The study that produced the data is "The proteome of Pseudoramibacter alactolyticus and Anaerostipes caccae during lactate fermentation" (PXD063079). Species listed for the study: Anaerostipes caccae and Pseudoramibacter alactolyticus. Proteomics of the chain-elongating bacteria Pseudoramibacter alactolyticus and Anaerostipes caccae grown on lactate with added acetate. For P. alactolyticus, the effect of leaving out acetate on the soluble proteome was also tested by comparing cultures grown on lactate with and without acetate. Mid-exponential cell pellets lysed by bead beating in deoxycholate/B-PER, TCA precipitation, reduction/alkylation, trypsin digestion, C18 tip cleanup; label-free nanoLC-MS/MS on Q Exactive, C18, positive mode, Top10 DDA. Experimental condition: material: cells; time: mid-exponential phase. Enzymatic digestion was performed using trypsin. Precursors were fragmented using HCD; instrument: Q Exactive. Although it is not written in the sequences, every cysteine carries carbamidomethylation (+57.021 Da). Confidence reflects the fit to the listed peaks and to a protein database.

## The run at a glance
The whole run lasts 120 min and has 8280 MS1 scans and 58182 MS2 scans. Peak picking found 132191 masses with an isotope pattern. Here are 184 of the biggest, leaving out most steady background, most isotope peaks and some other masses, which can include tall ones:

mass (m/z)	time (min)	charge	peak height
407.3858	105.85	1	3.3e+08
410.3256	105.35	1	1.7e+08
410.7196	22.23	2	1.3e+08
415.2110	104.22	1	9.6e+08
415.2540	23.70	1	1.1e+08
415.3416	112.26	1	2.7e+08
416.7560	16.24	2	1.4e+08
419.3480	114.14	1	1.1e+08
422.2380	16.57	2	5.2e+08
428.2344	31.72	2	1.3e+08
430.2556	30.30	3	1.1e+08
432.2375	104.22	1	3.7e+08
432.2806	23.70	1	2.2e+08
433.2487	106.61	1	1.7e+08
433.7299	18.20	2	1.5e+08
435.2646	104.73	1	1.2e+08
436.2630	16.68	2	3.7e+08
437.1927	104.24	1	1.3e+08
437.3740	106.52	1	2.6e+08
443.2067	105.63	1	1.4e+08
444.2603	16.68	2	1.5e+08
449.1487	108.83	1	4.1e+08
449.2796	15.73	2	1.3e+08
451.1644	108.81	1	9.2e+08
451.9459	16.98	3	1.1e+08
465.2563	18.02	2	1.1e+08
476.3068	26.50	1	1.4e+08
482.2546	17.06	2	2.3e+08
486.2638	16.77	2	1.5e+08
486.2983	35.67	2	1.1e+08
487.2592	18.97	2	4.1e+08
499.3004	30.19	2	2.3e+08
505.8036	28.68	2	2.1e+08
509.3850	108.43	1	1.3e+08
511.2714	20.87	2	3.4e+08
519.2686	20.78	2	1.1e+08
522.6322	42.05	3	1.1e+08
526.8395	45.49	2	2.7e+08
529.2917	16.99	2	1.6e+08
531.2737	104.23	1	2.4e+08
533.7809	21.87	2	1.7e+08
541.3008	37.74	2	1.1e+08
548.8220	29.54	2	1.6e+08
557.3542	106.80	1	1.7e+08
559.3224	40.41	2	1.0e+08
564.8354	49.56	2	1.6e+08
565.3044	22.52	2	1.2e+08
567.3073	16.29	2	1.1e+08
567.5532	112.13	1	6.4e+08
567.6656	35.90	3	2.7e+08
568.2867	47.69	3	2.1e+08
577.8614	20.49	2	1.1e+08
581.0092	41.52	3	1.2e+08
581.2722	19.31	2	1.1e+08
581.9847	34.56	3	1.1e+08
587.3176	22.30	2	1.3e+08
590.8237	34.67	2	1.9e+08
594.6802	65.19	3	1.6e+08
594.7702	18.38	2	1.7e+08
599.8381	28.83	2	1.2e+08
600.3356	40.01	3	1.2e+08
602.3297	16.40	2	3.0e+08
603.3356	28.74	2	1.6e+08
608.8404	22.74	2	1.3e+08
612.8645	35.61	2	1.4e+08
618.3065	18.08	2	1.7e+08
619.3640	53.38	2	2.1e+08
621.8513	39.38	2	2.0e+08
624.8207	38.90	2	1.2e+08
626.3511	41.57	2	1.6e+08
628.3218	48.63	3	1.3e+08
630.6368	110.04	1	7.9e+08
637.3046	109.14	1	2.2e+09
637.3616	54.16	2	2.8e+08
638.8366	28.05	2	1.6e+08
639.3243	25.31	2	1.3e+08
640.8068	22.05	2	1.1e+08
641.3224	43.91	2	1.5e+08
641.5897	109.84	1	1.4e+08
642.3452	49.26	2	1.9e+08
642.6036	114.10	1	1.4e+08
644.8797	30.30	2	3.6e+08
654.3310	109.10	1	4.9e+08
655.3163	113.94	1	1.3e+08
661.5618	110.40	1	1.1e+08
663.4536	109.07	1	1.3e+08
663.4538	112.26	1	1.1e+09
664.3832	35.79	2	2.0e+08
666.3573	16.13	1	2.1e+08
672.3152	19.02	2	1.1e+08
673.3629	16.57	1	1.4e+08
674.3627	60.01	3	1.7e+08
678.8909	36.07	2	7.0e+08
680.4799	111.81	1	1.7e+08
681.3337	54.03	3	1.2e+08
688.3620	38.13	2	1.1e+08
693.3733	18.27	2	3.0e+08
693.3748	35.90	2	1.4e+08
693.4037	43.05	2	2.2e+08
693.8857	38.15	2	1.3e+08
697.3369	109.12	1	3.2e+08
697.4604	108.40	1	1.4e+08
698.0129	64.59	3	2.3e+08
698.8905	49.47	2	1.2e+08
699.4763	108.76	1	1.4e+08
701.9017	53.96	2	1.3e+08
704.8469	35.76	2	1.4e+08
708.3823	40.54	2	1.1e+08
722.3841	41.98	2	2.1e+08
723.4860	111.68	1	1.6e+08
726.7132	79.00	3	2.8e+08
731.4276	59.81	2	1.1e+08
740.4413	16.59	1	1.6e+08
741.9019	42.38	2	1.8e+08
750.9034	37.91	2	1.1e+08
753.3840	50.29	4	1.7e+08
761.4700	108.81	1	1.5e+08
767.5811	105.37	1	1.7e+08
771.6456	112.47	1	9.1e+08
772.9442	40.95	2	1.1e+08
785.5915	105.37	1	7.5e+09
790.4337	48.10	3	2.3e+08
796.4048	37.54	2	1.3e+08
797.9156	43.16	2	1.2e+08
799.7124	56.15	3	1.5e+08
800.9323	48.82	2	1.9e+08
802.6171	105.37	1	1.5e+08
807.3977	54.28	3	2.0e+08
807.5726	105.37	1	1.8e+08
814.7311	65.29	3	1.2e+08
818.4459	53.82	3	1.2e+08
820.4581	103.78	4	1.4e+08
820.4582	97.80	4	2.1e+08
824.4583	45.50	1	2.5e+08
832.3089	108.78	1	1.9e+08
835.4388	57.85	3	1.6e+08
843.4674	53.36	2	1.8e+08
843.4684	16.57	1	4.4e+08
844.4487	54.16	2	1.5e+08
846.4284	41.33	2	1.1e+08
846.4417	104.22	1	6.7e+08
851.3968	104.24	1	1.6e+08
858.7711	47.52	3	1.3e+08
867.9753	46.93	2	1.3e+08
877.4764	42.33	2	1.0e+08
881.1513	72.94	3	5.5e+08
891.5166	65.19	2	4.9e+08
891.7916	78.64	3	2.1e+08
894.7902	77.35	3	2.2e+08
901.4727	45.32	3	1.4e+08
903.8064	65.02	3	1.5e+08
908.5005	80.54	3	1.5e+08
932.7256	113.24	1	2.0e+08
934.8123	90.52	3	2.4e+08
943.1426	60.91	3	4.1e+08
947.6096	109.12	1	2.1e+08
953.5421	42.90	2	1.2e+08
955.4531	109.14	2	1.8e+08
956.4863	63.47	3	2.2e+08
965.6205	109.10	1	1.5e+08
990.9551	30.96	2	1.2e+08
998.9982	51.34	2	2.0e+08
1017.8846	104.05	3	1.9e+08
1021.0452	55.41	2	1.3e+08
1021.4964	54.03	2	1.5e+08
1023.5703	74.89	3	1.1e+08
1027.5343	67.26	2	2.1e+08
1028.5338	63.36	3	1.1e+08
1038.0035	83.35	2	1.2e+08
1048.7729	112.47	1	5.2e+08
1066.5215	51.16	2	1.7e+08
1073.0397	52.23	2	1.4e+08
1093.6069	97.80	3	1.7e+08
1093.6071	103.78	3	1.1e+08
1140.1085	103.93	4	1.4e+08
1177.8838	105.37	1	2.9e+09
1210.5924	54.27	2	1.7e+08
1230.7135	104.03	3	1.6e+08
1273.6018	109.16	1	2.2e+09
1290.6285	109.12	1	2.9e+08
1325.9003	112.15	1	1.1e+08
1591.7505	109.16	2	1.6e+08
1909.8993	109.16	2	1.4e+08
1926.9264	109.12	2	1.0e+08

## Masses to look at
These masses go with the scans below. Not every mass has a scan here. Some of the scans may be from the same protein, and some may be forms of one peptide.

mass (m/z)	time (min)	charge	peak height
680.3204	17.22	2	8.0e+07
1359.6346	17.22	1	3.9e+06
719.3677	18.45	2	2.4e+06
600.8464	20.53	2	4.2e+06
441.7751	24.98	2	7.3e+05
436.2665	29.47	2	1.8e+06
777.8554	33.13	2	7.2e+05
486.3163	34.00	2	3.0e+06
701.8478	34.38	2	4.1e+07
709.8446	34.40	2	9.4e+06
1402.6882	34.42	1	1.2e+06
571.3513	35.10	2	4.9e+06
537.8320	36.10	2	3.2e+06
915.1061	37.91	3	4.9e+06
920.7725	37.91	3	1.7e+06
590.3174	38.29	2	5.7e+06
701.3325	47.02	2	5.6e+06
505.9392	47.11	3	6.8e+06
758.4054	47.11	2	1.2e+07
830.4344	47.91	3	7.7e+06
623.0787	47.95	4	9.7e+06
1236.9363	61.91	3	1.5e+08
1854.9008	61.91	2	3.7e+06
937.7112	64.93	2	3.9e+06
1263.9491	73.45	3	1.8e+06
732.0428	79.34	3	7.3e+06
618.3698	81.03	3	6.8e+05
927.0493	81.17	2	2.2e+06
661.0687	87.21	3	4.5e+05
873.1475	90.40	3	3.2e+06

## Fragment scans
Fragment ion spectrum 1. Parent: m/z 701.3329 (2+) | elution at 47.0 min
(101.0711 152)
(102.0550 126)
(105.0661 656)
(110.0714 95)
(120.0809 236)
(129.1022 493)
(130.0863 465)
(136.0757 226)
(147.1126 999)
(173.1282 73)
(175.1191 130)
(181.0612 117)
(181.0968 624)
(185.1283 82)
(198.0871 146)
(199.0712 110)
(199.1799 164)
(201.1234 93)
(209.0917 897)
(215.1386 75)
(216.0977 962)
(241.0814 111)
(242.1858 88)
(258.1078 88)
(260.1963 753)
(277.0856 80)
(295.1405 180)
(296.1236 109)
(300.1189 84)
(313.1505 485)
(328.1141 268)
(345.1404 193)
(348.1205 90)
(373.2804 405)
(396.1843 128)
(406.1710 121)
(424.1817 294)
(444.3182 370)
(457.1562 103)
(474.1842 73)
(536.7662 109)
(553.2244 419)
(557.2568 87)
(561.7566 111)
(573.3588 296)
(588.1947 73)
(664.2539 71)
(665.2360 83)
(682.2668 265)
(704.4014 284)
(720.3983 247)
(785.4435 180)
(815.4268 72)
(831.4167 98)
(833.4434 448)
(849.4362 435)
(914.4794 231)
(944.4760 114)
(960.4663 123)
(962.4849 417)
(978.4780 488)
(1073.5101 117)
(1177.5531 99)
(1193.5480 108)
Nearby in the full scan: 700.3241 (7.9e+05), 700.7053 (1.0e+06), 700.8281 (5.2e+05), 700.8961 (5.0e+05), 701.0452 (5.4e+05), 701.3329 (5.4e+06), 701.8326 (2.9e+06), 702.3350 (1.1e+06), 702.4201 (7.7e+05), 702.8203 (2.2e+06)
Proposed sequence: (pyro)-QPSQEEM(ox)EALLK, probability 99%
Assignments: 101.07 -> immonium Q | 102.06 -> immonium E | 129.10 -> y1-H2O | 130.09 -> y1-NH3 | 147.11 -> y1 | 181.10 -> a2 | 185.13 -> int AL | 198.09 -> int SQ-H2O | 209.09 -> b2 | 216.10 -> int SQ | 242.19 -> y2-H2O | 258.11 -> int QE | 260.20 -> y2 | 277.09 -> int EM(ox) | 295.14 -> int PSQ-H2O | 296.12 -> b3 | 313.15 -> int PSQ | 345.14 -> int SQE | 348.12 -> int M(ox)EA | 373.28 -> y3 | 396.18 -> a4 | 406.17 -> b4-H2O | 424.18 -> b4 | 444.32 -> y4 | 474.18 -> int SQEE | 553.22 -> b5 | 573.36 -> y5 | 664.25 -> b6-H2O | 665.24 -> b6-NH3 | 682.27 -> b6 | 720.40 -> y6 | 785.44 -> y7-CH4SO | 849.44 -> y7 | 914.48 -> y8-CH4SO | 960.47 -> y8-H2O | 978.48 -> y8

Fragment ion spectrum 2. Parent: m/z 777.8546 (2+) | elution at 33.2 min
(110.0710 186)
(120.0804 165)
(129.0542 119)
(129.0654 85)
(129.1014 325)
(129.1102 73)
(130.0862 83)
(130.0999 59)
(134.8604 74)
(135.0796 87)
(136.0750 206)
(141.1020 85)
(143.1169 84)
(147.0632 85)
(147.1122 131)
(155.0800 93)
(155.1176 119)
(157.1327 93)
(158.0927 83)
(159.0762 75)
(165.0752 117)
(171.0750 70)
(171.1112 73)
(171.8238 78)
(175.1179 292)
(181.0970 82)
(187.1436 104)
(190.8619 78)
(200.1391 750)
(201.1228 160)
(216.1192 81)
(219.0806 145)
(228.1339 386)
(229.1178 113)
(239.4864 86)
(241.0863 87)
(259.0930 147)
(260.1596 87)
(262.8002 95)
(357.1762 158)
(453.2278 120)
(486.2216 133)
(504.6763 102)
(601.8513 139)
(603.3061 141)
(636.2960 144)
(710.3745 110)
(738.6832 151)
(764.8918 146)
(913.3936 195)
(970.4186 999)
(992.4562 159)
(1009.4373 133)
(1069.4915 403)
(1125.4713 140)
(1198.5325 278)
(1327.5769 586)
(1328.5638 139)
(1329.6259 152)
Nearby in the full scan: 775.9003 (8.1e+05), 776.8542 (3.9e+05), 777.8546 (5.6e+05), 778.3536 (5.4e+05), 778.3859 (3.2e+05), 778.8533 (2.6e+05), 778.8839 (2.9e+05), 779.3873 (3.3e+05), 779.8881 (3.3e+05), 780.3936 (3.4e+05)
Proposed sequence: NIEEVGSCNVMFR, probability 99%
Assignments: 120.08 -> immonium F | 158.09 -> y1-NH3 | 175.12 -> y1 | 200.14 -> a2 | 201.12 -> int EV-CO | 228.13 -> b2 | 229.12 -> int EV | 259.09 -> int EE | 357.18 -> b3 | 453.23 -> y3 | 486.22 -> b4 | 913.39 -> y7 | 970.42 -> y8 | 1069.49 -> y9 | 1198.53 -> y10 | 1327.58 -> y11

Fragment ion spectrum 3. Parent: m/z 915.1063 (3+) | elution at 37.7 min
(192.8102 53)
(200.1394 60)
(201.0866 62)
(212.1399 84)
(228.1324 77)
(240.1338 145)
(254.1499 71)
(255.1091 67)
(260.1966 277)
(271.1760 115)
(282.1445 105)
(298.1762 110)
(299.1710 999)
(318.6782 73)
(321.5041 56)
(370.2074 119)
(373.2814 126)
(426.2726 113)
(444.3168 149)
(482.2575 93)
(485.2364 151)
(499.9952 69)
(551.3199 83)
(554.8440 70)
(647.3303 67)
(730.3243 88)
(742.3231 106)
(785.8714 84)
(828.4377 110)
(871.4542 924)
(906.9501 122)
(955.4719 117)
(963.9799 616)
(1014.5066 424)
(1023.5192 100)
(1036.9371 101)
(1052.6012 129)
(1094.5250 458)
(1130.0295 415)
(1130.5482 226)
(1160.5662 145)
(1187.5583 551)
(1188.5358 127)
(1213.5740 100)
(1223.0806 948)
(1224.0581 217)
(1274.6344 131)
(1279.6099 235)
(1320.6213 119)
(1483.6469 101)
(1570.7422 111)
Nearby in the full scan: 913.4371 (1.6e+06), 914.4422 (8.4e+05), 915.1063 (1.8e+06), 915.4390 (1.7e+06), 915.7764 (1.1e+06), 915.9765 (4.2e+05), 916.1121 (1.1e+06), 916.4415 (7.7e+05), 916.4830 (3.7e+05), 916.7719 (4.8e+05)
Compared with scan 1, this peptide measures about 1341.65 Da heavier. Recurring here: that scan's y2, y3 and y4.
Proposed sequence: NAIADACTPSSPRQPSQEEMEALLK, probability 99%
Assignments: 201.09 -> int EA | 260.20 -> y2 | 271.18 -> a3 | 282.14 -> b3-NH3 | 299.17 -> b3 | 370.21 -> b4 | 373.28 -> y3 | 444.32 -> y4 | 485.24 -> b5 | 828.44 -> y14²⁺ | 906.95 -> y16-NH3²⁺ | 955.47 -> y17-NH3²⁺ | 963.98 -> y17²⁺ | 1014.51 -> y18²⁺ | 1094.53 -> y19²⁺ | 1130.03 -> y20²⁺ | 1160.57 -> y10-NH3 | 1187.56 -> y21²⁺ | 1223.08 -> y22²⁺ | 1274.63 -> y11 | 1279.61 -> y23²⁺

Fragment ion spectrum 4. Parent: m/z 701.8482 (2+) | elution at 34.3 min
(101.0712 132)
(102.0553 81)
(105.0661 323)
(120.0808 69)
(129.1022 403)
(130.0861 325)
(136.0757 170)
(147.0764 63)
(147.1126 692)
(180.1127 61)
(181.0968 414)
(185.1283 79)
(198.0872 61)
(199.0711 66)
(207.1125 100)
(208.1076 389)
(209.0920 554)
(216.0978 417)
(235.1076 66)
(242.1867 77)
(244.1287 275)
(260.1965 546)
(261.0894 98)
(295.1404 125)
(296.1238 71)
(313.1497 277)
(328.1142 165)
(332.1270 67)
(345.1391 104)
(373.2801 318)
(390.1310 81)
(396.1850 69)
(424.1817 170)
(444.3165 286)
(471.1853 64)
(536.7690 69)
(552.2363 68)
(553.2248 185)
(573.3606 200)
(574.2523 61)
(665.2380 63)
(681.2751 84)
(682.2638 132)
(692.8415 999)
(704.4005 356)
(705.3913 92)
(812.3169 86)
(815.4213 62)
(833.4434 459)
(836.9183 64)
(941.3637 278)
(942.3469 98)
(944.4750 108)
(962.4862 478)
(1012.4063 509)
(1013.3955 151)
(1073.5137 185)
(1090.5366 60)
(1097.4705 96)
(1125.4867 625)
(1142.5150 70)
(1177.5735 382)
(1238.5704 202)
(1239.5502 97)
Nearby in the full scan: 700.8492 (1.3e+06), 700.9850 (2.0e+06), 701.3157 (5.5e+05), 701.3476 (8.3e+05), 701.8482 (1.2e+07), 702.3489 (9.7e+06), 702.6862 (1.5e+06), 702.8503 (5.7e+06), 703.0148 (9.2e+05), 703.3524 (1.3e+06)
Compared with scan 3, this peptide measures about 1340.62 Da lighter. Recurring here: that scan's y2, y3 and y4.
Proposed sequence: QPSQEEMEALLK, probability 99%
Assignments: 101.07 -> a1 | 102.06 -> immonium E | 129.10 -> y1-H2O | 130.09 -> y1-NH3 | 147.11 -> y1 | 185.13 -> int AL | 198.09 -> int SQ-H2O | 208.11 -> b2-H2O | 209.09 -> b2-NH3 | 216.10 -> int SQ | 242.19 -> y2-H2O | 260.20 -> y2 | 261.09 -> int EM | 295.14 -> b3-H2O | 296.12 -> b3-NH3 | 313.15 -> b3 | 332.13 -> int MEA | 345.14 -> int SQE | 373.28 -> y3 | 390.13 -> int EEM | 424.18 -> b4-NH3 | 444.32 -> y4 | 536.77 -> y9-H2O²⁺ | 552.24 -> b5-H2O | 553.22 -> b5-NH3 | 573.36 -> y5 | 682.26 -> b6-NH3 | 692.84 -> precursor-H2O²⁺ | 704.40 -> y6 | 812.32 -> b7-H2O | 833.44 -> y7 | 941.36 -> b8-H2O | 942.35 -> b8-NH3 | 944.48 -> y8-H2O | 962.49 -> y8 | 1012.41 -> b9-H2O | 1013.40 -> b9-NH3 | 1073.51 -> y9-NH3 | 1090.54 -> y9 | 1125.49 -> b10-H2O | 1177.57 -> y10 | 1238.57 -> b11-H2O | 1239.55 -> b11-NH3

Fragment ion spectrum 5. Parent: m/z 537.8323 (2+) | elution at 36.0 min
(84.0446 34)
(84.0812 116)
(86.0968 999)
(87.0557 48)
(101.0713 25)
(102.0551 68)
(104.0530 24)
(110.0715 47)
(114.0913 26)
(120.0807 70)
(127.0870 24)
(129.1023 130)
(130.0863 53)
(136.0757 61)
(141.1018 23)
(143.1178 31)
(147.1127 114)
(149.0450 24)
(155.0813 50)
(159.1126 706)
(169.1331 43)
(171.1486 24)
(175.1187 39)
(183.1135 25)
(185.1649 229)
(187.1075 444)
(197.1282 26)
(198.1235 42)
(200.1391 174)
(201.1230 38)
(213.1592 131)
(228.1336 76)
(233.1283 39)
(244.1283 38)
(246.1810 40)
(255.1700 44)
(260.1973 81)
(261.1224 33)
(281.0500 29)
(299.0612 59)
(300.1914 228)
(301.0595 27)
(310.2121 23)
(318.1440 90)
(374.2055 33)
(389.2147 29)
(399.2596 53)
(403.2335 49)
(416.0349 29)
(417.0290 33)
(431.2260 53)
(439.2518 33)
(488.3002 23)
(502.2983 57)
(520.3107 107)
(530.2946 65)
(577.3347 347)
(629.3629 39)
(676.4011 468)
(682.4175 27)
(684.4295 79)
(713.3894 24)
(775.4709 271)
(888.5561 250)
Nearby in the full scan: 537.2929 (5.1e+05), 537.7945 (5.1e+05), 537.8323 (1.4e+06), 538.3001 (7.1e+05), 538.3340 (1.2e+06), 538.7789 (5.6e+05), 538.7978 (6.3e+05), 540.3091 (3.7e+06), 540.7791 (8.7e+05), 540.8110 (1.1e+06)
Proposed sequence: no confident match

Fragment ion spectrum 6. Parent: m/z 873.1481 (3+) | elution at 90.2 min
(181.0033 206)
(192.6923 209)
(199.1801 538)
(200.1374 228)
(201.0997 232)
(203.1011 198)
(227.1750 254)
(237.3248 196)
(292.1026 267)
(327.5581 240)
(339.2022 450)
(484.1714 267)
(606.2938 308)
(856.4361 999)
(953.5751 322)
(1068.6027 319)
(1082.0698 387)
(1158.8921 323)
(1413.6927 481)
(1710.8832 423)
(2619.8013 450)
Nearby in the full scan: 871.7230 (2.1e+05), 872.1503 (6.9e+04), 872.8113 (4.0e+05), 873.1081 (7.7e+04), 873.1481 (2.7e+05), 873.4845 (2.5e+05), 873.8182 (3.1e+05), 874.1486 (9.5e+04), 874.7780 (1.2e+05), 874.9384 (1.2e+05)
Proposed sequence: LLNNPAVAIGQLTNELVHLAEMAGK picked at isotope +1, probability 50% / LLNNPAVAIGQLTN(deam)ELVHLAEMAGK, probability 5% / another sequence or form, probability 45%
The extra dalton could be deamidation or an isotope peak.
Assignments for the first candidate: 199.18 -> a2 | 227.18 -> b2 | 339.20 -> int PAVA | 606.29 -> y6 | 856.44 -> y8 | 1068.60 -> y10 | 1710.88 -> y16

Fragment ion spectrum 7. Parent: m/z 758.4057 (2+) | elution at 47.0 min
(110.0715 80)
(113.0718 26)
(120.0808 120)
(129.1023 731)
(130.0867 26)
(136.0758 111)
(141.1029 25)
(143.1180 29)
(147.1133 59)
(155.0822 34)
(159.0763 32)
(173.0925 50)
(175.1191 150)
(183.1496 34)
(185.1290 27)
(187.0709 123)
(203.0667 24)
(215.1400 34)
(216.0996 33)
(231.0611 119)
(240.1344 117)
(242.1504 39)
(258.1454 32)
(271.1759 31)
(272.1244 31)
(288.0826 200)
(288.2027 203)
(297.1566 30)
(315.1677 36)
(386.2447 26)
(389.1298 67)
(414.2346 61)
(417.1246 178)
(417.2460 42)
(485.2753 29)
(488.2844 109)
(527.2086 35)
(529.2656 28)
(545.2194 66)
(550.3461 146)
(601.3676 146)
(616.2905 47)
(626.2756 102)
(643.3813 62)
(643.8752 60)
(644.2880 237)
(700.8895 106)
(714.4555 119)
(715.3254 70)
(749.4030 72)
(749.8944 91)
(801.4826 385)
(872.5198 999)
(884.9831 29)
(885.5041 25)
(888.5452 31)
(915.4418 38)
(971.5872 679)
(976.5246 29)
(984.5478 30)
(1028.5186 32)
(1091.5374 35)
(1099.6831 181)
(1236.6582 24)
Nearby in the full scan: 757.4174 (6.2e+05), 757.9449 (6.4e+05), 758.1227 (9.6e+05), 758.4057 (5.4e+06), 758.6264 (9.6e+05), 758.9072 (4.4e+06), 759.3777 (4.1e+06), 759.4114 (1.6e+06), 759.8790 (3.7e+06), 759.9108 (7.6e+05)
Proposed sequence: DDGEKVASLIAELR, probability 99%
Assignments: 159.08 -> int AS | 175.12 -> y1 | 185.13 -> int IA | 187.07 -> int GE | 203.07 -> a2 | 231.06 -> b2 | 240.13 -> int EK-H2O | 258.15 -> int EK | 271.18 -> y2-NH3 | 288.08 -> b3 | 288.20 -> y2 | 297.16 -> int GEK-H2O | 315.17 -> int GEK | 389.13 -> a4 | 414.23 -> int GEKV | 417.12 -> b4 | 417.25 -> y3 | 488.28 -> y4 | 527.21 -> b5-H2O | 545.22 -> b5 | 550.35 -> y10²⁺ | 601.37 -> y5 | 616.29 -> a6 | 626.28 -> b6-H2O | 643.38 -> y12²⁺ | 644.29 -> b6 | 700.89 -> y13²⁺ | 714.46 -> y6 | 715.33 -> b7 | 749.40 -> precursor-H2O²⁺ | 749.89 -> precursor-NH3²⁺ | 801.48 -> y7 | 872.52 -> y8 | 915.44 -> b9 | 971.59 -> y9 | 1028.52 -> b10 | 1099.68 -> y10

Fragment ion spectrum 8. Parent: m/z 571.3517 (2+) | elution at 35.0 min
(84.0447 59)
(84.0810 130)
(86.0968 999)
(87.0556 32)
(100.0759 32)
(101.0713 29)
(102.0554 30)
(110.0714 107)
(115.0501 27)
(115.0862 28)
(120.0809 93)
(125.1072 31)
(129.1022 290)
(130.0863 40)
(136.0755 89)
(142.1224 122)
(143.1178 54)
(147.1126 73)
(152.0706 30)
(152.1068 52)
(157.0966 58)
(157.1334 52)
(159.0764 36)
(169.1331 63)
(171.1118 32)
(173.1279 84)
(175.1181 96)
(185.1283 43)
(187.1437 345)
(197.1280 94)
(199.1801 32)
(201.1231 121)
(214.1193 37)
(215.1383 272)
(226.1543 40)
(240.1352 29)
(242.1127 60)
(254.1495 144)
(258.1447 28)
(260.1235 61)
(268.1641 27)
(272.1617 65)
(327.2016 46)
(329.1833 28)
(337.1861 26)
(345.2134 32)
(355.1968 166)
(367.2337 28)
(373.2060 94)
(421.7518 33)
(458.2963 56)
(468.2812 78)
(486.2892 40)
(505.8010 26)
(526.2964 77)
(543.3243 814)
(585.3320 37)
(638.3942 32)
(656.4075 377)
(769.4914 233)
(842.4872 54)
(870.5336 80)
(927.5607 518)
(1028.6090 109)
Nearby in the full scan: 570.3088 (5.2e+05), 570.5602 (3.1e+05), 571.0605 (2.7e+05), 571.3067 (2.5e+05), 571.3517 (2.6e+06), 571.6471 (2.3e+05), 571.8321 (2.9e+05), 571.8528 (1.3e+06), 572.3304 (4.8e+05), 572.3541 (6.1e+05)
Proposed sequence: LTGTILPGITR, probability 99%
Assignments: 86.10 -> immonium L/I | 143.12 -> int GI-CO | 159.08 -> int TG | 171.11 -> int GI | 175.12 -> y1 | 187.14 -> a2 | 197.13 -> b2-H2O | 215.14 -> b2 | 242.11 -> int TGT-H2O | 254.15 -> b3-H2O | 260.12 -> int TGT | 268.16 -> int LPG | 272.16 -> b3 | 345.21 -> a4 | 355.20 -> b4-H2O | 373.21 -> b4 | 458.30 -> a5 | 468.28 -> b5-H2O | 486.29 -> b5 | 505.80 -> y10-H2O²⁺ | 526.30 -> y5-NH3 | 543.32 -> y5 | 638.39 -> y6-H2O | 656.41 -> y6 | 769.49 -> y7 | 870.53 -> y8 | 927.56 -> y9 | 1028.61 -> y10

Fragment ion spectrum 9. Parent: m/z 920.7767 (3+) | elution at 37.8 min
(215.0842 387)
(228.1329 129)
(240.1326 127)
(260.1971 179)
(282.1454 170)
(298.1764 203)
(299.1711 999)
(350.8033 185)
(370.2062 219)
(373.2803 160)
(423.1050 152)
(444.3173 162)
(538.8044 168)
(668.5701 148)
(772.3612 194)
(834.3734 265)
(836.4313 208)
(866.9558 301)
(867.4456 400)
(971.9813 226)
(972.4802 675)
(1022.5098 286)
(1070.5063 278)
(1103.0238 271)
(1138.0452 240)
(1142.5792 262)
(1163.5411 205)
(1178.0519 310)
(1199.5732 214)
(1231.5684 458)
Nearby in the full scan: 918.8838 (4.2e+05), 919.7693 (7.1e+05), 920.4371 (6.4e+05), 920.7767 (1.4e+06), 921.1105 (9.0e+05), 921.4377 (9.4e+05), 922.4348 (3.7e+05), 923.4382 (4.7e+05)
Proposed sequence: NAIADACTPSSPRQPSQEEM(ox)EALLK picked at isotope +1, probability 60% / NAIADACTPSSP(ox)RQPSQEEMEALLK picked at isotope +1, probability 10% / NAIADACTPSSPRQP(ox)SQEEMEALLK picked at isotope +1, probability 10% / another sequence or form, probability 20%
The site of the modification is ambiguous.
Assignments for the first candidate: 260.20 -> y2 | 282.15 -> b3-NH3 | 299.17 -> b3 | 370.21 -> b4 | 373.28 -> y3 | 444.32 -> y4 | 836.43 -> y14²⁺ | 971.98 -> y17²⁺ | 972.48 -> y17²⁺ M+1 | 1022.51 -> y18²⁺ | 1138.05 -> y20²⁺

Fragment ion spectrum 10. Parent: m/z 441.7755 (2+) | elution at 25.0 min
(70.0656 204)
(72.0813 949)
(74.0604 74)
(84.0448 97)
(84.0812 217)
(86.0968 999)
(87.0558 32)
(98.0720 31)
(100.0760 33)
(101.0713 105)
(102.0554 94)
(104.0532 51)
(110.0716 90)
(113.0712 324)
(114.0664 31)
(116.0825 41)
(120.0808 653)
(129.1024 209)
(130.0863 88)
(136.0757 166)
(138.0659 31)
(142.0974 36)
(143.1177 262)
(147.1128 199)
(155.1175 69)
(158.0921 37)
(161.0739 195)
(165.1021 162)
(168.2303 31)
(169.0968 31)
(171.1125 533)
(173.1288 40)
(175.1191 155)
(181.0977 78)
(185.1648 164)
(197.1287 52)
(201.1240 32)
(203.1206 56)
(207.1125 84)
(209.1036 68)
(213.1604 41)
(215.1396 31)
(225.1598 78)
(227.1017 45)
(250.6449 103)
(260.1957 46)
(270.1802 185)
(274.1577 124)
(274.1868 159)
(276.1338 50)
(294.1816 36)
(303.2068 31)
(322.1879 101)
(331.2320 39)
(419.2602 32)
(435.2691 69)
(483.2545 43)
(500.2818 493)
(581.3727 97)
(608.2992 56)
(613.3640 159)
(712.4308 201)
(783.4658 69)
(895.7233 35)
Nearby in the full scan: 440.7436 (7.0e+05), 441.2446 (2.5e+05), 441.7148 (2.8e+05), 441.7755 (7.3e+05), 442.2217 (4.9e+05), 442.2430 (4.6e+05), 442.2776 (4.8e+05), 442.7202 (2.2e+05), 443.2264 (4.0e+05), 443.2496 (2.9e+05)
Proposed sequence: VAVIPEVR, probability 99%
Assignments: 70.07 -> immonium P | 72.08 -> immonium V | 84.04 -> immonium E-H2O | 86.10 -> immonium L/I | 102.06 -> immonium E | 143.12 -> a2 | 158.09 -> y1-NH3 | 171.11 -> b2 | 175.12 -> y1 | 185.16 -> int VI-CO | 213.16 -> int VI | 227.10 -> int PE | 250.64 -> y4²⁺ | 270.18 -> b3 | 274.19 -> y2 | 483.25 -> y4-NH3 | 500.28 -> y4 | 613.36 -> y5 | 712.43 -> y6 | 783.47 -> y7

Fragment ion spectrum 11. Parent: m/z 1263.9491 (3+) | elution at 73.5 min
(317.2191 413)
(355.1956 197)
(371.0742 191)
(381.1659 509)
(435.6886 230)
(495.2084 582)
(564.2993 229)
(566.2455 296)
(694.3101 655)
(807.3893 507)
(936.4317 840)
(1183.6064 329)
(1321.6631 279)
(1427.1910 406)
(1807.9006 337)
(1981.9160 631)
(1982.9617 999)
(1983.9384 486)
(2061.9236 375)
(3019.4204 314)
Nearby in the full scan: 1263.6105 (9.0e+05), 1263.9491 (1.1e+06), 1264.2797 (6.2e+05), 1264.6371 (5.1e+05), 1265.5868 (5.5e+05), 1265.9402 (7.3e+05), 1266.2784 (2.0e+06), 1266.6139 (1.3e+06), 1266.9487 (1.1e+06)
Proposed sequence: GWHNAQIEPYGPITLEPSACVFHYAQEVFEGLK picked at isotope +2, probability 75% / GWHNAQIEPYGPITLEPSACVFHYAQ(deam)EVFEGLK picked at isotope +1, probability 10%
The extra dalton could be deamidation or an isotope peak.
Assignments for the first candidate: 317.22 -> y3 | 381.17 -> b3 | 495.21 -> b4 | 566.25 -> b5 | 694.31 -> b6 | 807.39 -> b7 | 936.43 -> b8 | 1183.61 -> y10

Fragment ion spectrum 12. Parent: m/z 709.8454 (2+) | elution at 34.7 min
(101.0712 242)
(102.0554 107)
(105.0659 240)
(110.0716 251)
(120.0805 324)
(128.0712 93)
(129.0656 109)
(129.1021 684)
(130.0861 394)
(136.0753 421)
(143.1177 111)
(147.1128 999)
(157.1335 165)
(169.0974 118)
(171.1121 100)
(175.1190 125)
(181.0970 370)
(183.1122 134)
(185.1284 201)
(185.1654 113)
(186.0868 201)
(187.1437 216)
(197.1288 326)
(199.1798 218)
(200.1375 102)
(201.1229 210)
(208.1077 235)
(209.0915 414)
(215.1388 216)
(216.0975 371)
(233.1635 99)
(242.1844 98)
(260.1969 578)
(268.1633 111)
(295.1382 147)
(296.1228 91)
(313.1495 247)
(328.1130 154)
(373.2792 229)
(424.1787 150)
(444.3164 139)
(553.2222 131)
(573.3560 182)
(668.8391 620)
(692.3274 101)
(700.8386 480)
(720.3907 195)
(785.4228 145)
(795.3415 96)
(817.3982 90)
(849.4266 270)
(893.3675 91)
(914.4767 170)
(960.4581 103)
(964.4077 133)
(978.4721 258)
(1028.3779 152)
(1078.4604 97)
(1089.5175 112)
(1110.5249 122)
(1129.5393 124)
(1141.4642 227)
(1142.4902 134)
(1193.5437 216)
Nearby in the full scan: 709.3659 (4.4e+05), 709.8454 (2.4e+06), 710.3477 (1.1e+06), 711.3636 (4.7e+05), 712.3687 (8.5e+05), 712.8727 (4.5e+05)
Relative to scan 4, this peptide measures about 15.99 Da heavier. Recurring here: that scan's b3, y1, y2, y3, y4 and y5. Shifted by that mass: scan 4's y6 to 720.39, y7 to 849.43, y8 to 978.47.
Proposed sequence: QPSQEEM(ox)EALLK, probability 99%
Assignments: 101.07 -> a1 | 102.06 -> immonium E | 129.10 -> y1-H2O | 130.09 -> y1-NH3 | 147.11 -> y1 | 157.13 -> int AL-CO | 185.13 -> int AL | 208.11 -> b2-H2O | 209.09 -> b2-NH3 | 216.10 -> int SQ | 242.18 -> y2-H2O | 260.20 -> y2 | 295.14 -> b3-H2O | 296.12 -> b3-NH3 | 313.15 -> b3 | 373.28 -> y3 | 424.18 -> b4-NH3 | 444.32 -> y4 | 553.22 -> b5-NH3 | 573.36 -> y5 | 700.84 -> precursor-H2O²⁺ | 720.39 -> y6 | 849.43 -> y7 | 914.48 -> y8-CH4SO | 960.46 -> y8-H2O | 978.47 -> y8 | 1089.52 -> y9-NH3 | 1141.46 -> b10-H2O

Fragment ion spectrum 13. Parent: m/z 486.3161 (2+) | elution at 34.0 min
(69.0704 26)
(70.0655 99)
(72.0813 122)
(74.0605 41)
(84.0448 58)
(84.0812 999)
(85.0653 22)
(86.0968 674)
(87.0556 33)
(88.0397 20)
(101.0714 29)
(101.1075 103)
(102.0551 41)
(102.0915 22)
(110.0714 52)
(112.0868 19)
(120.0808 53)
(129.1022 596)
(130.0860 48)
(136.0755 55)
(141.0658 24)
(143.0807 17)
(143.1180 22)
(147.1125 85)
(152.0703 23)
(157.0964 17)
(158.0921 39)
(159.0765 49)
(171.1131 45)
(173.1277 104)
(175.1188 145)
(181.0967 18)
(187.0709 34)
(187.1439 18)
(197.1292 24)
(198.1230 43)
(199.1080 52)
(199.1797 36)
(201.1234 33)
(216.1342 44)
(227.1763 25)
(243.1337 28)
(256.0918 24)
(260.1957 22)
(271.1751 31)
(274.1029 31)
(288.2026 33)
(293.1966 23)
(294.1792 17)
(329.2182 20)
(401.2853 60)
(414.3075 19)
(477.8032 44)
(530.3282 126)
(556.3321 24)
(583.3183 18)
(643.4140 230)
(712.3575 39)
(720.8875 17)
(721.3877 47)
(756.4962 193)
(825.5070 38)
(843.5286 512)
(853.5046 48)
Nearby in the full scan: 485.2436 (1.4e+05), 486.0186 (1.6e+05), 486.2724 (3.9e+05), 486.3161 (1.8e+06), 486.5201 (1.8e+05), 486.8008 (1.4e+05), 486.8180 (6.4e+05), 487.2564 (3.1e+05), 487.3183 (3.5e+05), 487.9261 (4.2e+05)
Proposed sequence: KSIIELLR, probability 99%
Assignments: 84.04 -> immonium E-H2O | 84.08 -> immonium K-NH3 | 86.10 -> immonium L/I | 101.11 -> a1 | 102.06 -> immonium E | 112.09 -> immonium R-NH3 | 158.09 -> y1-NH3 | 173.13 -> int SI-CO | 175.12 -> y1 | 198.12 -> b2-H2O | 199.11 -> b2-NH3 | 199.18 -> int II-CO | 201.12 -> int SI | 216.13 -> b2 | 227.18 -> int II | 243.13 -> int IE | 271.18 -> y2-NH3 | 288.20 -> y2 | 329.22 -> b3 | 401.29 -> y3 | 477.80 -> precursor-NH3²⁺ | 530.33 -> y4 | 643.41 -> y5 | 756.50 -> y6 | 843.53 -> y7

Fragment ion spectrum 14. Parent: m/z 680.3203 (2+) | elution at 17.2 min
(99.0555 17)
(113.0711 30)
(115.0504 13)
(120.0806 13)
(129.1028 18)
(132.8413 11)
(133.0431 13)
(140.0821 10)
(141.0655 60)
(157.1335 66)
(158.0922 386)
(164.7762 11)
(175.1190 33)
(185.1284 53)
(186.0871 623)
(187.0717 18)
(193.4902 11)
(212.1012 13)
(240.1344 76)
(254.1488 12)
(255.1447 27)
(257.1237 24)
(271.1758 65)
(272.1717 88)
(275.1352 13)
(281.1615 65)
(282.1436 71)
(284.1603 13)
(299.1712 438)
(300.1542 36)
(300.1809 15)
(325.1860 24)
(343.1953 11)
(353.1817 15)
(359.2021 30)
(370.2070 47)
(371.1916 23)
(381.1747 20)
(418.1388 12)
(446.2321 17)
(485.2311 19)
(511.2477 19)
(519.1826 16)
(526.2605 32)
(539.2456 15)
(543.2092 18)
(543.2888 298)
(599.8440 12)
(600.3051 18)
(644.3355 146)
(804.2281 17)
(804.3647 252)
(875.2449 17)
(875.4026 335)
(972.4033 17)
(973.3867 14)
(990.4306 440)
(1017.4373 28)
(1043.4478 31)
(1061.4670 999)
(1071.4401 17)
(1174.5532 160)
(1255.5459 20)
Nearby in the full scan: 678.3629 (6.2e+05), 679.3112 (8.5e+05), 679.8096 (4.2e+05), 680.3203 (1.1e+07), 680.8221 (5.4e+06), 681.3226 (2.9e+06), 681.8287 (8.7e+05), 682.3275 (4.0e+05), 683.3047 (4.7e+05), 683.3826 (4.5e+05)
Compared with scan 3, this peptide measures about 1383.67 Da lighter. Shared peaks include scan 3's b3, b4 and b5.
Proposed sequence: NAIADACTPSSPR, probability 99%
Assignments: 133.04 -> immonium C(cam) | 157.13 -> int AI-CO | 158.09 -> a2 | 175.12 -> y1 | 185.13 -> int AI | 186.09 -> b2 | 187.07 -> int AD | 255.14 -> y2-NH3 | 271.18 -> a3 | 272.17 -> y2 | 281.16 -> b3-H2O | 282.14 -> b3-NH3 | 299.17 -> b3 | 300.15 -> int IAD | 353.18 -> b4-NH3 | 359.20 -> y3 | 370.21 -> b4 | 371.19 -> int AIAD | 418.14 -> int ADAC | 446.23 -> y4 | 485.23 -> b5 | 526.26 -> y5-NH3 | 539.25 -> b6-NH3 | 543.29 -> y5 | 644.34 -> y6 | 804.36 -> y7 | 875.40 -> y8 | 990.43 -> y9 | 1043.45 -> y10-H2O | 1061.47 -> y10 | 1071.44 -> b11-NH3 | 1174.55 -> y11

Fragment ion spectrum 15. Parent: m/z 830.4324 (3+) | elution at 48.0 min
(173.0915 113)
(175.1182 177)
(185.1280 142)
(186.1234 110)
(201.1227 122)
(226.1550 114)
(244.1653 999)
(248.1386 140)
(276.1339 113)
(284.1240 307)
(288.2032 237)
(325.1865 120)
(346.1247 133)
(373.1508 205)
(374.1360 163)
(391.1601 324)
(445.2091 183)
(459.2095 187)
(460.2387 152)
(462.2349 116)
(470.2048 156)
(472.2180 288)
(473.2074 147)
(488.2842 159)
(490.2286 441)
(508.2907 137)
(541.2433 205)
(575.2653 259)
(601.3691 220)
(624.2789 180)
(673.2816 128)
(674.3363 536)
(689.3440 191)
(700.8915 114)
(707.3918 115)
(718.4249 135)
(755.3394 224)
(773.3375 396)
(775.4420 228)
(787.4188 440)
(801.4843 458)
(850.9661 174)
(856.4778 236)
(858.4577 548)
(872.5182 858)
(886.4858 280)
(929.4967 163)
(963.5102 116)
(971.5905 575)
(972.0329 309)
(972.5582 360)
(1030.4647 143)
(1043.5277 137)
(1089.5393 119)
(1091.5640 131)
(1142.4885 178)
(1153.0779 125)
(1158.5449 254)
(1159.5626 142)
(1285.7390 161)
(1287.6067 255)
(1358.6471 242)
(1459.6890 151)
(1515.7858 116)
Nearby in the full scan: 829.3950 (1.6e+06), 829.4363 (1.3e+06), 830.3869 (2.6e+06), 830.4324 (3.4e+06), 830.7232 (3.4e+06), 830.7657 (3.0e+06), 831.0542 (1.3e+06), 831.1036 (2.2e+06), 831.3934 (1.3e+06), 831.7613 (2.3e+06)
Relative to scan 7, the neutral mass is about 973.48 Da heavier. The peaks in common include scan 7's y1, y2, y4, y5, y7, y8, y9 and y13²⁺.
Proposed sequence: IADTM(ox)GLAGKDDGEKVASLIAELR, probability 99%
Assignments: 175.12 -> y1 | 185.13 -> b2 | 288.20 -> y2 | 488.28 -> y4 | 601.37 -> y5 | 700.89 -> y13²⁺ | 801.48 -> y7 | 850.97 -> y16²⁺ | 872.52 -> y8 | 886.49 -> y17²⁺ | 971.59 -> y9 | 1089.54 -> b11 | 1153.08 -> y22²⁺ | 1285.74 -> y12 | 1515.79 -> y14

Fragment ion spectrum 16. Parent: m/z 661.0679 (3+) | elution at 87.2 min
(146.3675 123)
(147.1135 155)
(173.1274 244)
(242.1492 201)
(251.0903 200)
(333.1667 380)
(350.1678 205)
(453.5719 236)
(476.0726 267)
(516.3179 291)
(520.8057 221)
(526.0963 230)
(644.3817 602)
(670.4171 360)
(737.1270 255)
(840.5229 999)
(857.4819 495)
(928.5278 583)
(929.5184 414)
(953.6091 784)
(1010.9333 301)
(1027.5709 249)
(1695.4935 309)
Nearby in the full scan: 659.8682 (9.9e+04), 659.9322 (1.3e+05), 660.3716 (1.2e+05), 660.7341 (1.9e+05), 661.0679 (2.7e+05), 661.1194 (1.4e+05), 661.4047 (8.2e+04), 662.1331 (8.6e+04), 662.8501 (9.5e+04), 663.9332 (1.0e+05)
Proposed sequence: KLSDLILGIVANVQEVIR picked at isotope +1, probability 90%
Assignments: 516.32 -> y4 | 644.38 -> y5 | 670.42 -> b6 | 840.52 -> b8 | 857.48 -> y7 | 928.53 -> y8 | 953.61 -> b9

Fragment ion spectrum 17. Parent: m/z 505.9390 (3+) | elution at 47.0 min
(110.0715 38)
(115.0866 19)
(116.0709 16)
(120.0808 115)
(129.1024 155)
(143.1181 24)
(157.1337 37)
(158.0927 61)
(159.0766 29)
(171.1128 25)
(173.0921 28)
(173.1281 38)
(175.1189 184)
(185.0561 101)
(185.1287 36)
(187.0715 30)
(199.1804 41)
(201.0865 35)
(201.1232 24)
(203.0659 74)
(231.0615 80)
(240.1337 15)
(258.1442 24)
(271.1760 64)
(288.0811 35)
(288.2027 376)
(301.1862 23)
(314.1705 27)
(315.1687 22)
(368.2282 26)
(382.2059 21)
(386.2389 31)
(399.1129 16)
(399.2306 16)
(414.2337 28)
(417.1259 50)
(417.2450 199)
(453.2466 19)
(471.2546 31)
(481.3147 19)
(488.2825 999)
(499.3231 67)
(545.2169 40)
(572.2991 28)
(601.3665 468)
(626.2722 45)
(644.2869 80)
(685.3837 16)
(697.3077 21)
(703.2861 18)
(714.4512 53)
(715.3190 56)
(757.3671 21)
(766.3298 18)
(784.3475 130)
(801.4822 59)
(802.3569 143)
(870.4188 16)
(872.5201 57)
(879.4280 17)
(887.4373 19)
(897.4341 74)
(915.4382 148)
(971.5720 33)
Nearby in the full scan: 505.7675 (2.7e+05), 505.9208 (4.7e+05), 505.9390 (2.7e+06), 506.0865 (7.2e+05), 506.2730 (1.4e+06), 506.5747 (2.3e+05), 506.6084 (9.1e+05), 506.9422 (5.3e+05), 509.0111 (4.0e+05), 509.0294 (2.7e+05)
Same neutral mass as scan 7, at another charge and at about the same time. Recurring here: scan 7's y1, y2, y3, y4, y5, y6, y7 and y8.
Proposed sequence: DDGEKVASLIAELR, probability 99%
Assignments: 143.12 -> int VA-CO | 157.13 -> int IA-CO | 158.09 -> y1-NH3 | 159.08 -> int AS | 171.11 -> int VA | 173.09 -> int AE-CO | 173.13 -> int SL-CO | 175.12 -> y1 | 185.13 -> int IA | 187.07 -> int GE | 201.09 -> int AE | 201.12 -> int SL | 203.07 -> a2 | 231.06 -> b2 | 240.13 -> int EK-H2O | 258.14 -> int EK | 271.18 -> y2-NH3 | 288.08 -> b3 | 288.20 -> y2 | 301.19 -> y5²⁺ | 314.17 -> int IAE | 315.17 -> int GEK | 386.24 -> int KVAS | 399.11 -> b4-H2O | 399.23 -> y3-H2O | 414.23 -> int GEKV | 417.13 -> b4 | 417.25 -> y3 | 471.25 -> y4-NH3 | 488.28 -> y4 | 545.22 -> b5 | 601.37 -> y5 | 626.27 -> b6-H2O | 644.29 -> b6 | 697.31 -> b7-H2O | 714.45 -> y6 | 715.32 -> b7 | 784.35 -> b8-H2O | 801.48 -> y7 | 802.36 -> b8 | 872.52 -> y8 | 897.43 -> b9-H2O | 915.44 -> b9

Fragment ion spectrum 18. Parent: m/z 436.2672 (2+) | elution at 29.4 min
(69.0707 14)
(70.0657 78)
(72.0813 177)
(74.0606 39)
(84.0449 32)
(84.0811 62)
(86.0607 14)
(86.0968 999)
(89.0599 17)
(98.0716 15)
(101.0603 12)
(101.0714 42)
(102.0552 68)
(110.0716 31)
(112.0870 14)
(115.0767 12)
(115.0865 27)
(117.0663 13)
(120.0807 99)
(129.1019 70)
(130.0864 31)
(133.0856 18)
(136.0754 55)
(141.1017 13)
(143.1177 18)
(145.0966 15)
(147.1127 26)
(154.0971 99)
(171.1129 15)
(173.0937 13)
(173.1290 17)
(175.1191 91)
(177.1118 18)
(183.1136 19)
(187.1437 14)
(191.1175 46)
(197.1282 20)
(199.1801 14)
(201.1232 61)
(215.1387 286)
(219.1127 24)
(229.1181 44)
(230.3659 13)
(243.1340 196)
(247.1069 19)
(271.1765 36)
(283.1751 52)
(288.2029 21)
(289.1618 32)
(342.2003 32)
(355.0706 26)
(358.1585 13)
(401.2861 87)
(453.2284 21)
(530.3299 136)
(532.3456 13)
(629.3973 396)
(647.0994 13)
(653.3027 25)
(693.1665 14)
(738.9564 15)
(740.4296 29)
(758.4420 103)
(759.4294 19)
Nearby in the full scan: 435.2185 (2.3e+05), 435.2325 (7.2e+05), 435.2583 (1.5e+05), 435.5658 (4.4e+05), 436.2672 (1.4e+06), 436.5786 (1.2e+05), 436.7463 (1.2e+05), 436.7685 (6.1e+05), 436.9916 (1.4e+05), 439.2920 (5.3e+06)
Proposed sequence: LEDILLR, probability 85% / another sequence or form, probability 15%
Assignments: 84.04 -> immonium E-H2O | 86.10 -> immonium L/I | 102.06 -> immonium E | 112.09 -> immonium R-NH3 | 175.12 -> y1 | 201.12 -> int DI-CO | 215.14 -> a2 | 229.12 -> int DI | 243.13 -> b2 | 271.18 -> y2-NH3 | 288.20 -> y2 | 342.20 -> int DIL | 358.16 -> b3 | 401.29 -> y3 | 629.40 -> y5 | 740.43 -> y6-H2O | 758.44 -> y6

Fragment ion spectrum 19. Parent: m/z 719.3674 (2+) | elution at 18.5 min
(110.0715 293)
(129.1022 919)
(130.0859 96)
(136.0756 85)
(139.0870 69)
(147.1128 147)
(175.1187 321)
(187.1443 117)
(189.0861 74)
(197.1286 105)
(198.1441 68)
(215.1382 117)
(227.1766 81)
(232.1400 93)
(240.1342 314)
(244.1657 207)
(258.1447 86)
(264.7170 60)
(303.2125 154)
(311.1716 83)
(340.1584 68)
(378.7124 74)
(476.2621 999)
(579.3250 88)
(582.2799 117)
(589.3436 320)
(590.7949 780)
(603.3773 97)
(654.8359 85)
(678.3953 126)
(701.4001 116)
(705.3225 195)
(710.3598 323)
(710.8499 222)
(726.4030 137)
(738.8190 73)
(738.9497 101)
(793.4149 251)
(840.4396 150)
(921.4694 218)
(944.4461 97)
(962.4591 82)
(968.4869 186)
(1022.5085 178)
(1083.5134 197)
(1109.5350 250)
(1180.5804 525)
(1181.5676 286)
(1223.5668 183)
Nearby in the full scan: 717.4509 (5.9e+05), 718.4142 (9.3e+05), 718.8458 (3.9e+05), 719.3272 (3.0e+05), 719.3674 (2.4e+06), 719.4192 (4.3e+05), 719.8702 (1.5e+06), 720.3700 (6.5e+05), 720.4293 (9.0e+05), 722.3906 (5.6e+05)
Proposed sequence: EKPDQNHLPFGR, probability 99%
Assignments: 110.07 -> immonium H | 175.12 -> y1 | 232.14 -> y2 | 240.13 -> b2-H2O | 258.14 -> b2 | 476.26 -> y4 | 582.28 -> y10-NH3²⁺ | 589.34 -> y5 | 590.79 -> y10²⁺ | 654.84 -> y11²⁺ | 710.36 -> precursor-H2O²⁺ | 710.85 -> precursor-NH3²⁺ | 726.40 -> y6 | 840.44 -> y7 | 944.45 -> b8-H2O | 962.46 -> b8 | 968.49 -> y8 | 1083.51 -> y9 | 1180.58 -> y10

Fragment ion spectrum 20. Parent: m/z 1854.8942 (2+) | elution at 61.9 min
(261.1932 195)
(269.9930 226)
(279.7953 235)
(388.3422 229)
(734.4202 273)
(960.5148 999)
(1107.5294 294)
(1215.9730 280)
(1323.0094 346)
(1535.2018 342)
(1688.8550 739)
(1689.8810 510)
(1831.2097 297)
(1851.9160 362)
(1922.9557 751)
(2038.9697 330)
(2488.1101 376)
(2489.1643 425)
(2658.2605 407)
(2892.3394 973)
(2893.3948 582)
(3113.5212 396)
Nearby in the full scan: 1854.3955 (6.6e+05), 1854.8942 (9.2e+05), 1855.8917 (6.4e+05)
Proposed sequence: AMSDALNIPHGIGTYGADAYPAEQGFVPEAVFLER picked at isotope +2, probability 50% / AMSDALNIPHGIGTYGADAYPAEQ(deam)GFVPEAVFLER picked at isotope +1, probability 5% / another sequence or form, probability 45%
The extra dalton could be deamidation or an isotope peak.
Assignments for the first candidate: 734.42 -> y6 | 960.51 -> y8 | 1107.53 -> b11 | 1688.86 -> y15 | 1851.92 -> y16 | 1922.96 -> y17

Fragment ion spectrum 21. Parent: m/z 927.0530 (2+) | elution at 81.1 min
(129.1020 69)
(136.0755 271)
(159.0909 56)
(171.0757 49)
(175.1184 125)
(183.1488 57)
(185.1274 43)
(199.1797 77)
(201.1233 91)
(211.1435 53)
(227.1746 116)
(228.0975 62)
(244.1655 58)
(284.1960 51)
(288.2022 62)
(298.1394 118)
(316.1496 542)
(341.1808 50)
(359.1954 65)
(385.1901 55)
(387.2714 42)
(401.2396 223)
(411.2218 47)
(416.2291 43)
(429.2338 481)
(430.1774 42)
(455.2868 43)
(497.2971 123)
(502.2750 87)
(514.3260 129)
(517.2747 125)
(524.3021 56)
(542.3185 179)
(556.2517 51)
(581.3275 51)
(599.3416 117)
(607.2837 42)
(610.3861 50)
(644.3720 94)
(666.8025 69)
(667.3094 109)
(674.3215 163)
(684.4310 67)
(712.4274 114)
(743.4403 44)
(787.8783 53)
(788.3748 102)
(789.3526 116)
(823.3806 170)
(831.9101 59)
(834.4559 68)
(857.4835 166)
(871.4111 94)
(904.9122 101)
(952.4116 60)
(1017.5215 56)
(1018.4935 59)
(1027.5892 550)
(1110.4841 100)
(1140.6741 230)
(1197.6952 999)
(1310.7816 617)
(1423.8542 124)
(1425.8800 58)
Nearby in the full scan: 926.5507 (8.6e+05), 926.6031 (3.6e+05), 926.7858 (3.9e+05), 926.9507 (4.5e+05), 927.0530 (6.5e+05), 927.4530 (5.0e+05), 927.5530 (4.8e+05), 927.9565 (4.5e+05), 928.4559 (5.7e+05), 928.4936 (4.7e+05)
Proposed sequence: LSDLILGIVANVQEVIR picked at isotope +1, probability 99%
Assignments: 175.12 -> y1 | 199.18 -> int LI-CO | 201.12 -> b2 | 227.17 -> int LI | 284.20 -> int ILG | 288.20 -> y2 | 298.14 -> b3-H2O | 316.15 -> b3 | 387.27 -> y3 | 401.24 -> a4 | 411.22 -> b4-H2O | 429.23 -> b4 | 455.29 -> int DLIL | 514.33 -> a5 | 524.30 -> b5-H2O | 542.32 -> b5 | 644.37 -> y5 | 684.43 -> a7 | 712.43 -> b7 | 743.44 -> y6 | 857.48 -> y7 | 1027.59 -> y9 | 1140.67 -> y10 | 1197.70 -> y11 | 1310.78 -> y12 | 1423.85 -> y13

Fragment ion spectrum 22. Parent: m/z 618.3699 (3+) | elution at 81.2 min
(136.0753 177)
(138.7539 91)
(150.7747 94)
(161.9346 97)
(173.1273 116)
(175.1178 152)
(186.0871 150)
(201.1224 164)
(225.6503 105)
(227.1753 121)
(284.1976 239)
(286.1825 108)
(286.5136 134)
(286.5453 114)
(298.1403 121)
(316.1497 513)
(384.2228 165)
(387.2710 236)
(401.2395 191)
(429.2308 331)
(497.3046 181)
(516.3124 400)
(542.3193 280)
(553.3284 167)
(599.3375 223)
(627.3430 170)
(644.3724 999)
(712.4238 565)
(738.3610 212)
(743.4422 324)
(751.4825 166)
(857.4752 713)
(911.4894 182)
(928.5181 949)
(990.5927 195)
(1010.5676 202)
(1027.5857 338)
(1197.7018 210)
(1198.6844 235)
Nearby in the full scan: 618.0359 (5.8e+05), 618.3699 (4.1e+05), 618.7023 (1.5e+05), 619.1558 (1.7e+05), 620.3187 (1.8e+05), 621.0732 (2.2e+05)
Proposed sequence: LSDLILGIVANVQEVIR picked at isotope +1, probability 99%
Assignments: 173.13 -> a2 | 175.12 -> y1 | 186.09 -> int AN | 201.12 -> b2 | 227.18 -> int LI | 284.20 -> int ILG | 298.14 -> b3-H2O | 316.15 -> b3 | 384.22 -> int VANV | 387.27 -> y3 | 401.24 -> a4 | 429.23 -> b4 | 516.31 -> y4 | 542.32 -> b5 | 627.34 -> y5-NH3 | 644.37 -> y5 | 712.42 -> b7 | 743.44 -> y6 | 857.48 -> y7 | 911.49 -> y8-NH3 | 928.52 -> y8 | 1010.57 -> y9-NH3 | 1027.59 -> y9 | 1197.70 -> y11

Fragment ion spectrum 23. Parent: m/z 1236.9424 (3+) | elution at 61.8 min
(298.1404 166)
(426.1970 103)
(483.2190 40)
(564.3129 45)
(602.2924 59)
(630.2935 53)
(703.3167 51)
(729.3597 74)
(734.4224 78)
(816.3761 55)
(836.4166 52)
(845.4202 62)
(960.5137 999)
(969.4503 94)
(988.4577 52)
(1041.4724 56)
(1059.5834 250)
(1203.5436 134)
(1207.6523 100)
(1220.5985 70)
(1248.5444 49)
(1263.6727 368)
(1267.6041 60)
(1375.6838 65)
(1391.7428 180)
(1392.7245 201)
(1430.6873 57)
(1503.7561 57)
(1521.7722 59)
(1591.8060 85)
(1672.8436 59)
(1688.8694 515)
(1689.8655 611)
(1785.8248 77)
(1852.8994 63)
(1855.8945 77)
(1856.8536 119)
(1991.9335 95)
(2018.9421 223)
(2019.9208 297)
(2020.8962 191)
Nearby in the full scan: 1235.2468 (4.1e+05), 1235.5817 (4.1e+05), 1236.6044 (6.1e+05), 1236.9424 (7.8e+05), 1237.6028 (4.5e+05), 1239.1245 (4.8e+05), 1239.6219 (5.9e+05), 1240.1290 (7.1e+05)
Proposed sequence: AMSDALNIPHGIGTYGADAYPAEQGFVPEAVFLER picked at isotope +2, probability 80% / AMSDALNIPHGIGTYGADAYPAEQ(deam)GFVPEAVFLER picked at isotope +1, probability 10%
The extra dalton could be deamidation or an isotope peak.
Assignments for the first candidate: 298.14 -> int PAE | 426.20 -> int PAEQ | 483.22 -> int PAEQG | 564.31 -> y4 | 602.29 -> b12-NH3²⁺ | 703.32 -> b7 | 734.42 -> y6 | 816.38 -> b8 | 836.42 -> y15-NH3²⁺ | 960.51 -> y8 | 1059.58 -> y9 | 1220.60 -> b12 | 1263.67 -> y11 | 1391.74 -> y12 | 1503.76 -> y13-NH3 | 1591.81 -> y14 | 1688.87 -> y15 | 1689.87 -> y15 M+1 | 1855.89 -> b19 | 2018.94 -> b20

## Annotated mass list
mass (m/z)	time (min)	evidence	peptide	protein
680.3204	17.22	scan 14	NAIADACTPSSPR	Alcohol dehydrogenase, iron-dependent (E6MJ68)
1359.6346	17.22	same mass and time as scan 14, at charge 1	NAIADACTPSSPR	Alcohol dehydrogenase, iron-dependent (E6MJ68)
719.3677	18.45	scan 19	EKPDQNHLPFGR	ilvE
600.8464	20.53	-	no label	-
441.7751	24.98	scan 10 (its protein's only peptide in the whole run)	VAVIPEVR	cmk (rests on one peptide)
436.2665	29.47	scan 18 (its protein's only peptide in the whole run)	LEDILLR	Sigma-54 interaction domain protein (B0MII2) (rests on one peptide)
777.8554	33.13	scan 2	NIEEVGSCNVMFR	ilvE
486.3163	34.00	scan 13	KSIIELLR	ilvE
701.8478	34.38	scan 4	QPSQEEMEALLK	Alcohol dehydrogenase, iron-dependent (E6MJ68)
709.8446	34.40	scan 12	QPSQEEM(ox)EALLK	Alcohol dehydrogenase, iron-dependent (E6MJ68)
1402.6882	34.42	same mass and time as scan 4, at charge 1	QPSQEEMEALLK	Alcohol dehydrogenase, iron-dependent (E6MJ68)
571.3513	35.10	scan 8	LTGTILPGITR	ilvE
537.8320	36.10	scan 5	no label	-
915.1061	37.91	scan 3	NAIADACTPSSPRQPSQEEMEALLK	Alcohol dehydrogenase, iron-dependent (E6MJ68)
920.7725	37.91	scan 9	NAIADACTPSSPRQPSQEEM(ox)EALLK picked at isotope +1 (site uncertain)	Alcohol dehydrogenase, iron-dependent (E6MJ68)
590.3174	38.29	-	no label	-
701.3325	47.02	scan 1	(pyro)-QPSQEEM(ox)EALLK	Alcohol dehydrogenase, iron-dependent (E6MJ68)
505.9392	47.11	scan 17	DDGEKVASLIAELR	Alcohol dehydrogenase, iron-dependent (E6MJ68)
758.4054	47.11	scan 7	DDGEKVASLIAELR	Alcohol dehydrogenase, iron-dependent (E6MJ68)
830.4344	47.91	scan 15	IADTM(ox)GLAGKDDGEKVASLIAELR	Alcohol dehydrogenase, iron-dependent (E6MJ68)
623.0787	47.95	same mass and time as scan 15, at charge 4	IADTM(ox)GLAGKDDGEKVASLIAELR	Alcohol dehydrogenase, iron-dependent (E6MJ68)
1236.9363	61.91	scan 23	AMSDALNIPHGIGTYGADAYPAEQGFVPEAVFLER picked at isotope +2 (uncertain)	Alcohol dehydrogenase, iron-dependent (E6MJ68)
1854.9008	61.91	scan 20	AMSDALNIPHGIGTYGADAYPAEQGFVPEAVFLER picked at isotope +2 (only a guess)	Alcohol dehydrogenase, iron-dependent (E6MJ68), if the peptide is right
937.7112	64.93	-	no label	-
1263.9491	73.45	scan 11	GWHNAQIEPYGPITLEPSACVFHYAQEVFEGLK picked at isotope +2 (uncertain)	ilvE
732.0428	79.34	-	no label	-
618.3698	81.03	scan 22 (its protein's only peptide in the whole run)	LSDLILGIVANVQEVIR picked at isotope +1	Na/Pi-cotransporter II-like protein (E6ME43) (rests on one peptide)
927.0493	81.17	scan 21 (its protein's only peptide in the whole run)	LSDLILGIVANVQEVIR picked at isotope +1	Na/Pi-cotransporter II-like protein (E6ME43) (rests on one peptide)
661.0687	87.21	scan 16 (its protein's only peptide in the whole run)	KLSDLILGIVANVQEVIR picked at isotope +1	Na/Pi-cotransporter II-like protein (E6ME43) (rests on one peptide)
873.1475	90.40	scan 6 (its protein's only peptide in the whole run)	LLNNPAVAIGQLTNELVHLAEMAGK picked at isotope +1 (uncertain)	Na/Pi-cotransporter II-like protein (E6ME43), if the peptide is right (rests on one peptide)

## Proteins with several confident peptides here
- Scans 1, 3, 4, 7, 9, 12, 14, 15, 17 and 23: 6 peptides of Alcohol dehydrogenase, iron-dependent (HMP0721_2053, E6MJ68). These scans cover residues 314-372 and 379-403 of its 413 residues. Scan 20 may belong here too.
- Scans 2, 8, 11, 13 and 19: 5 peptides of branched-chain-amino-acid transaminase (ilvE, E6MI86). These scans cover residues 13-24, 40-72, 227-239 and 249-267 of its 354 residues.
- Scans 16, 21 and 22: 2 peptides of Na/Pi-cotransporter II-like protein (HMP0721_0276, E6ME43). These scans cover residues 470-487 of its 570 residues. Scan 6 may belong here too.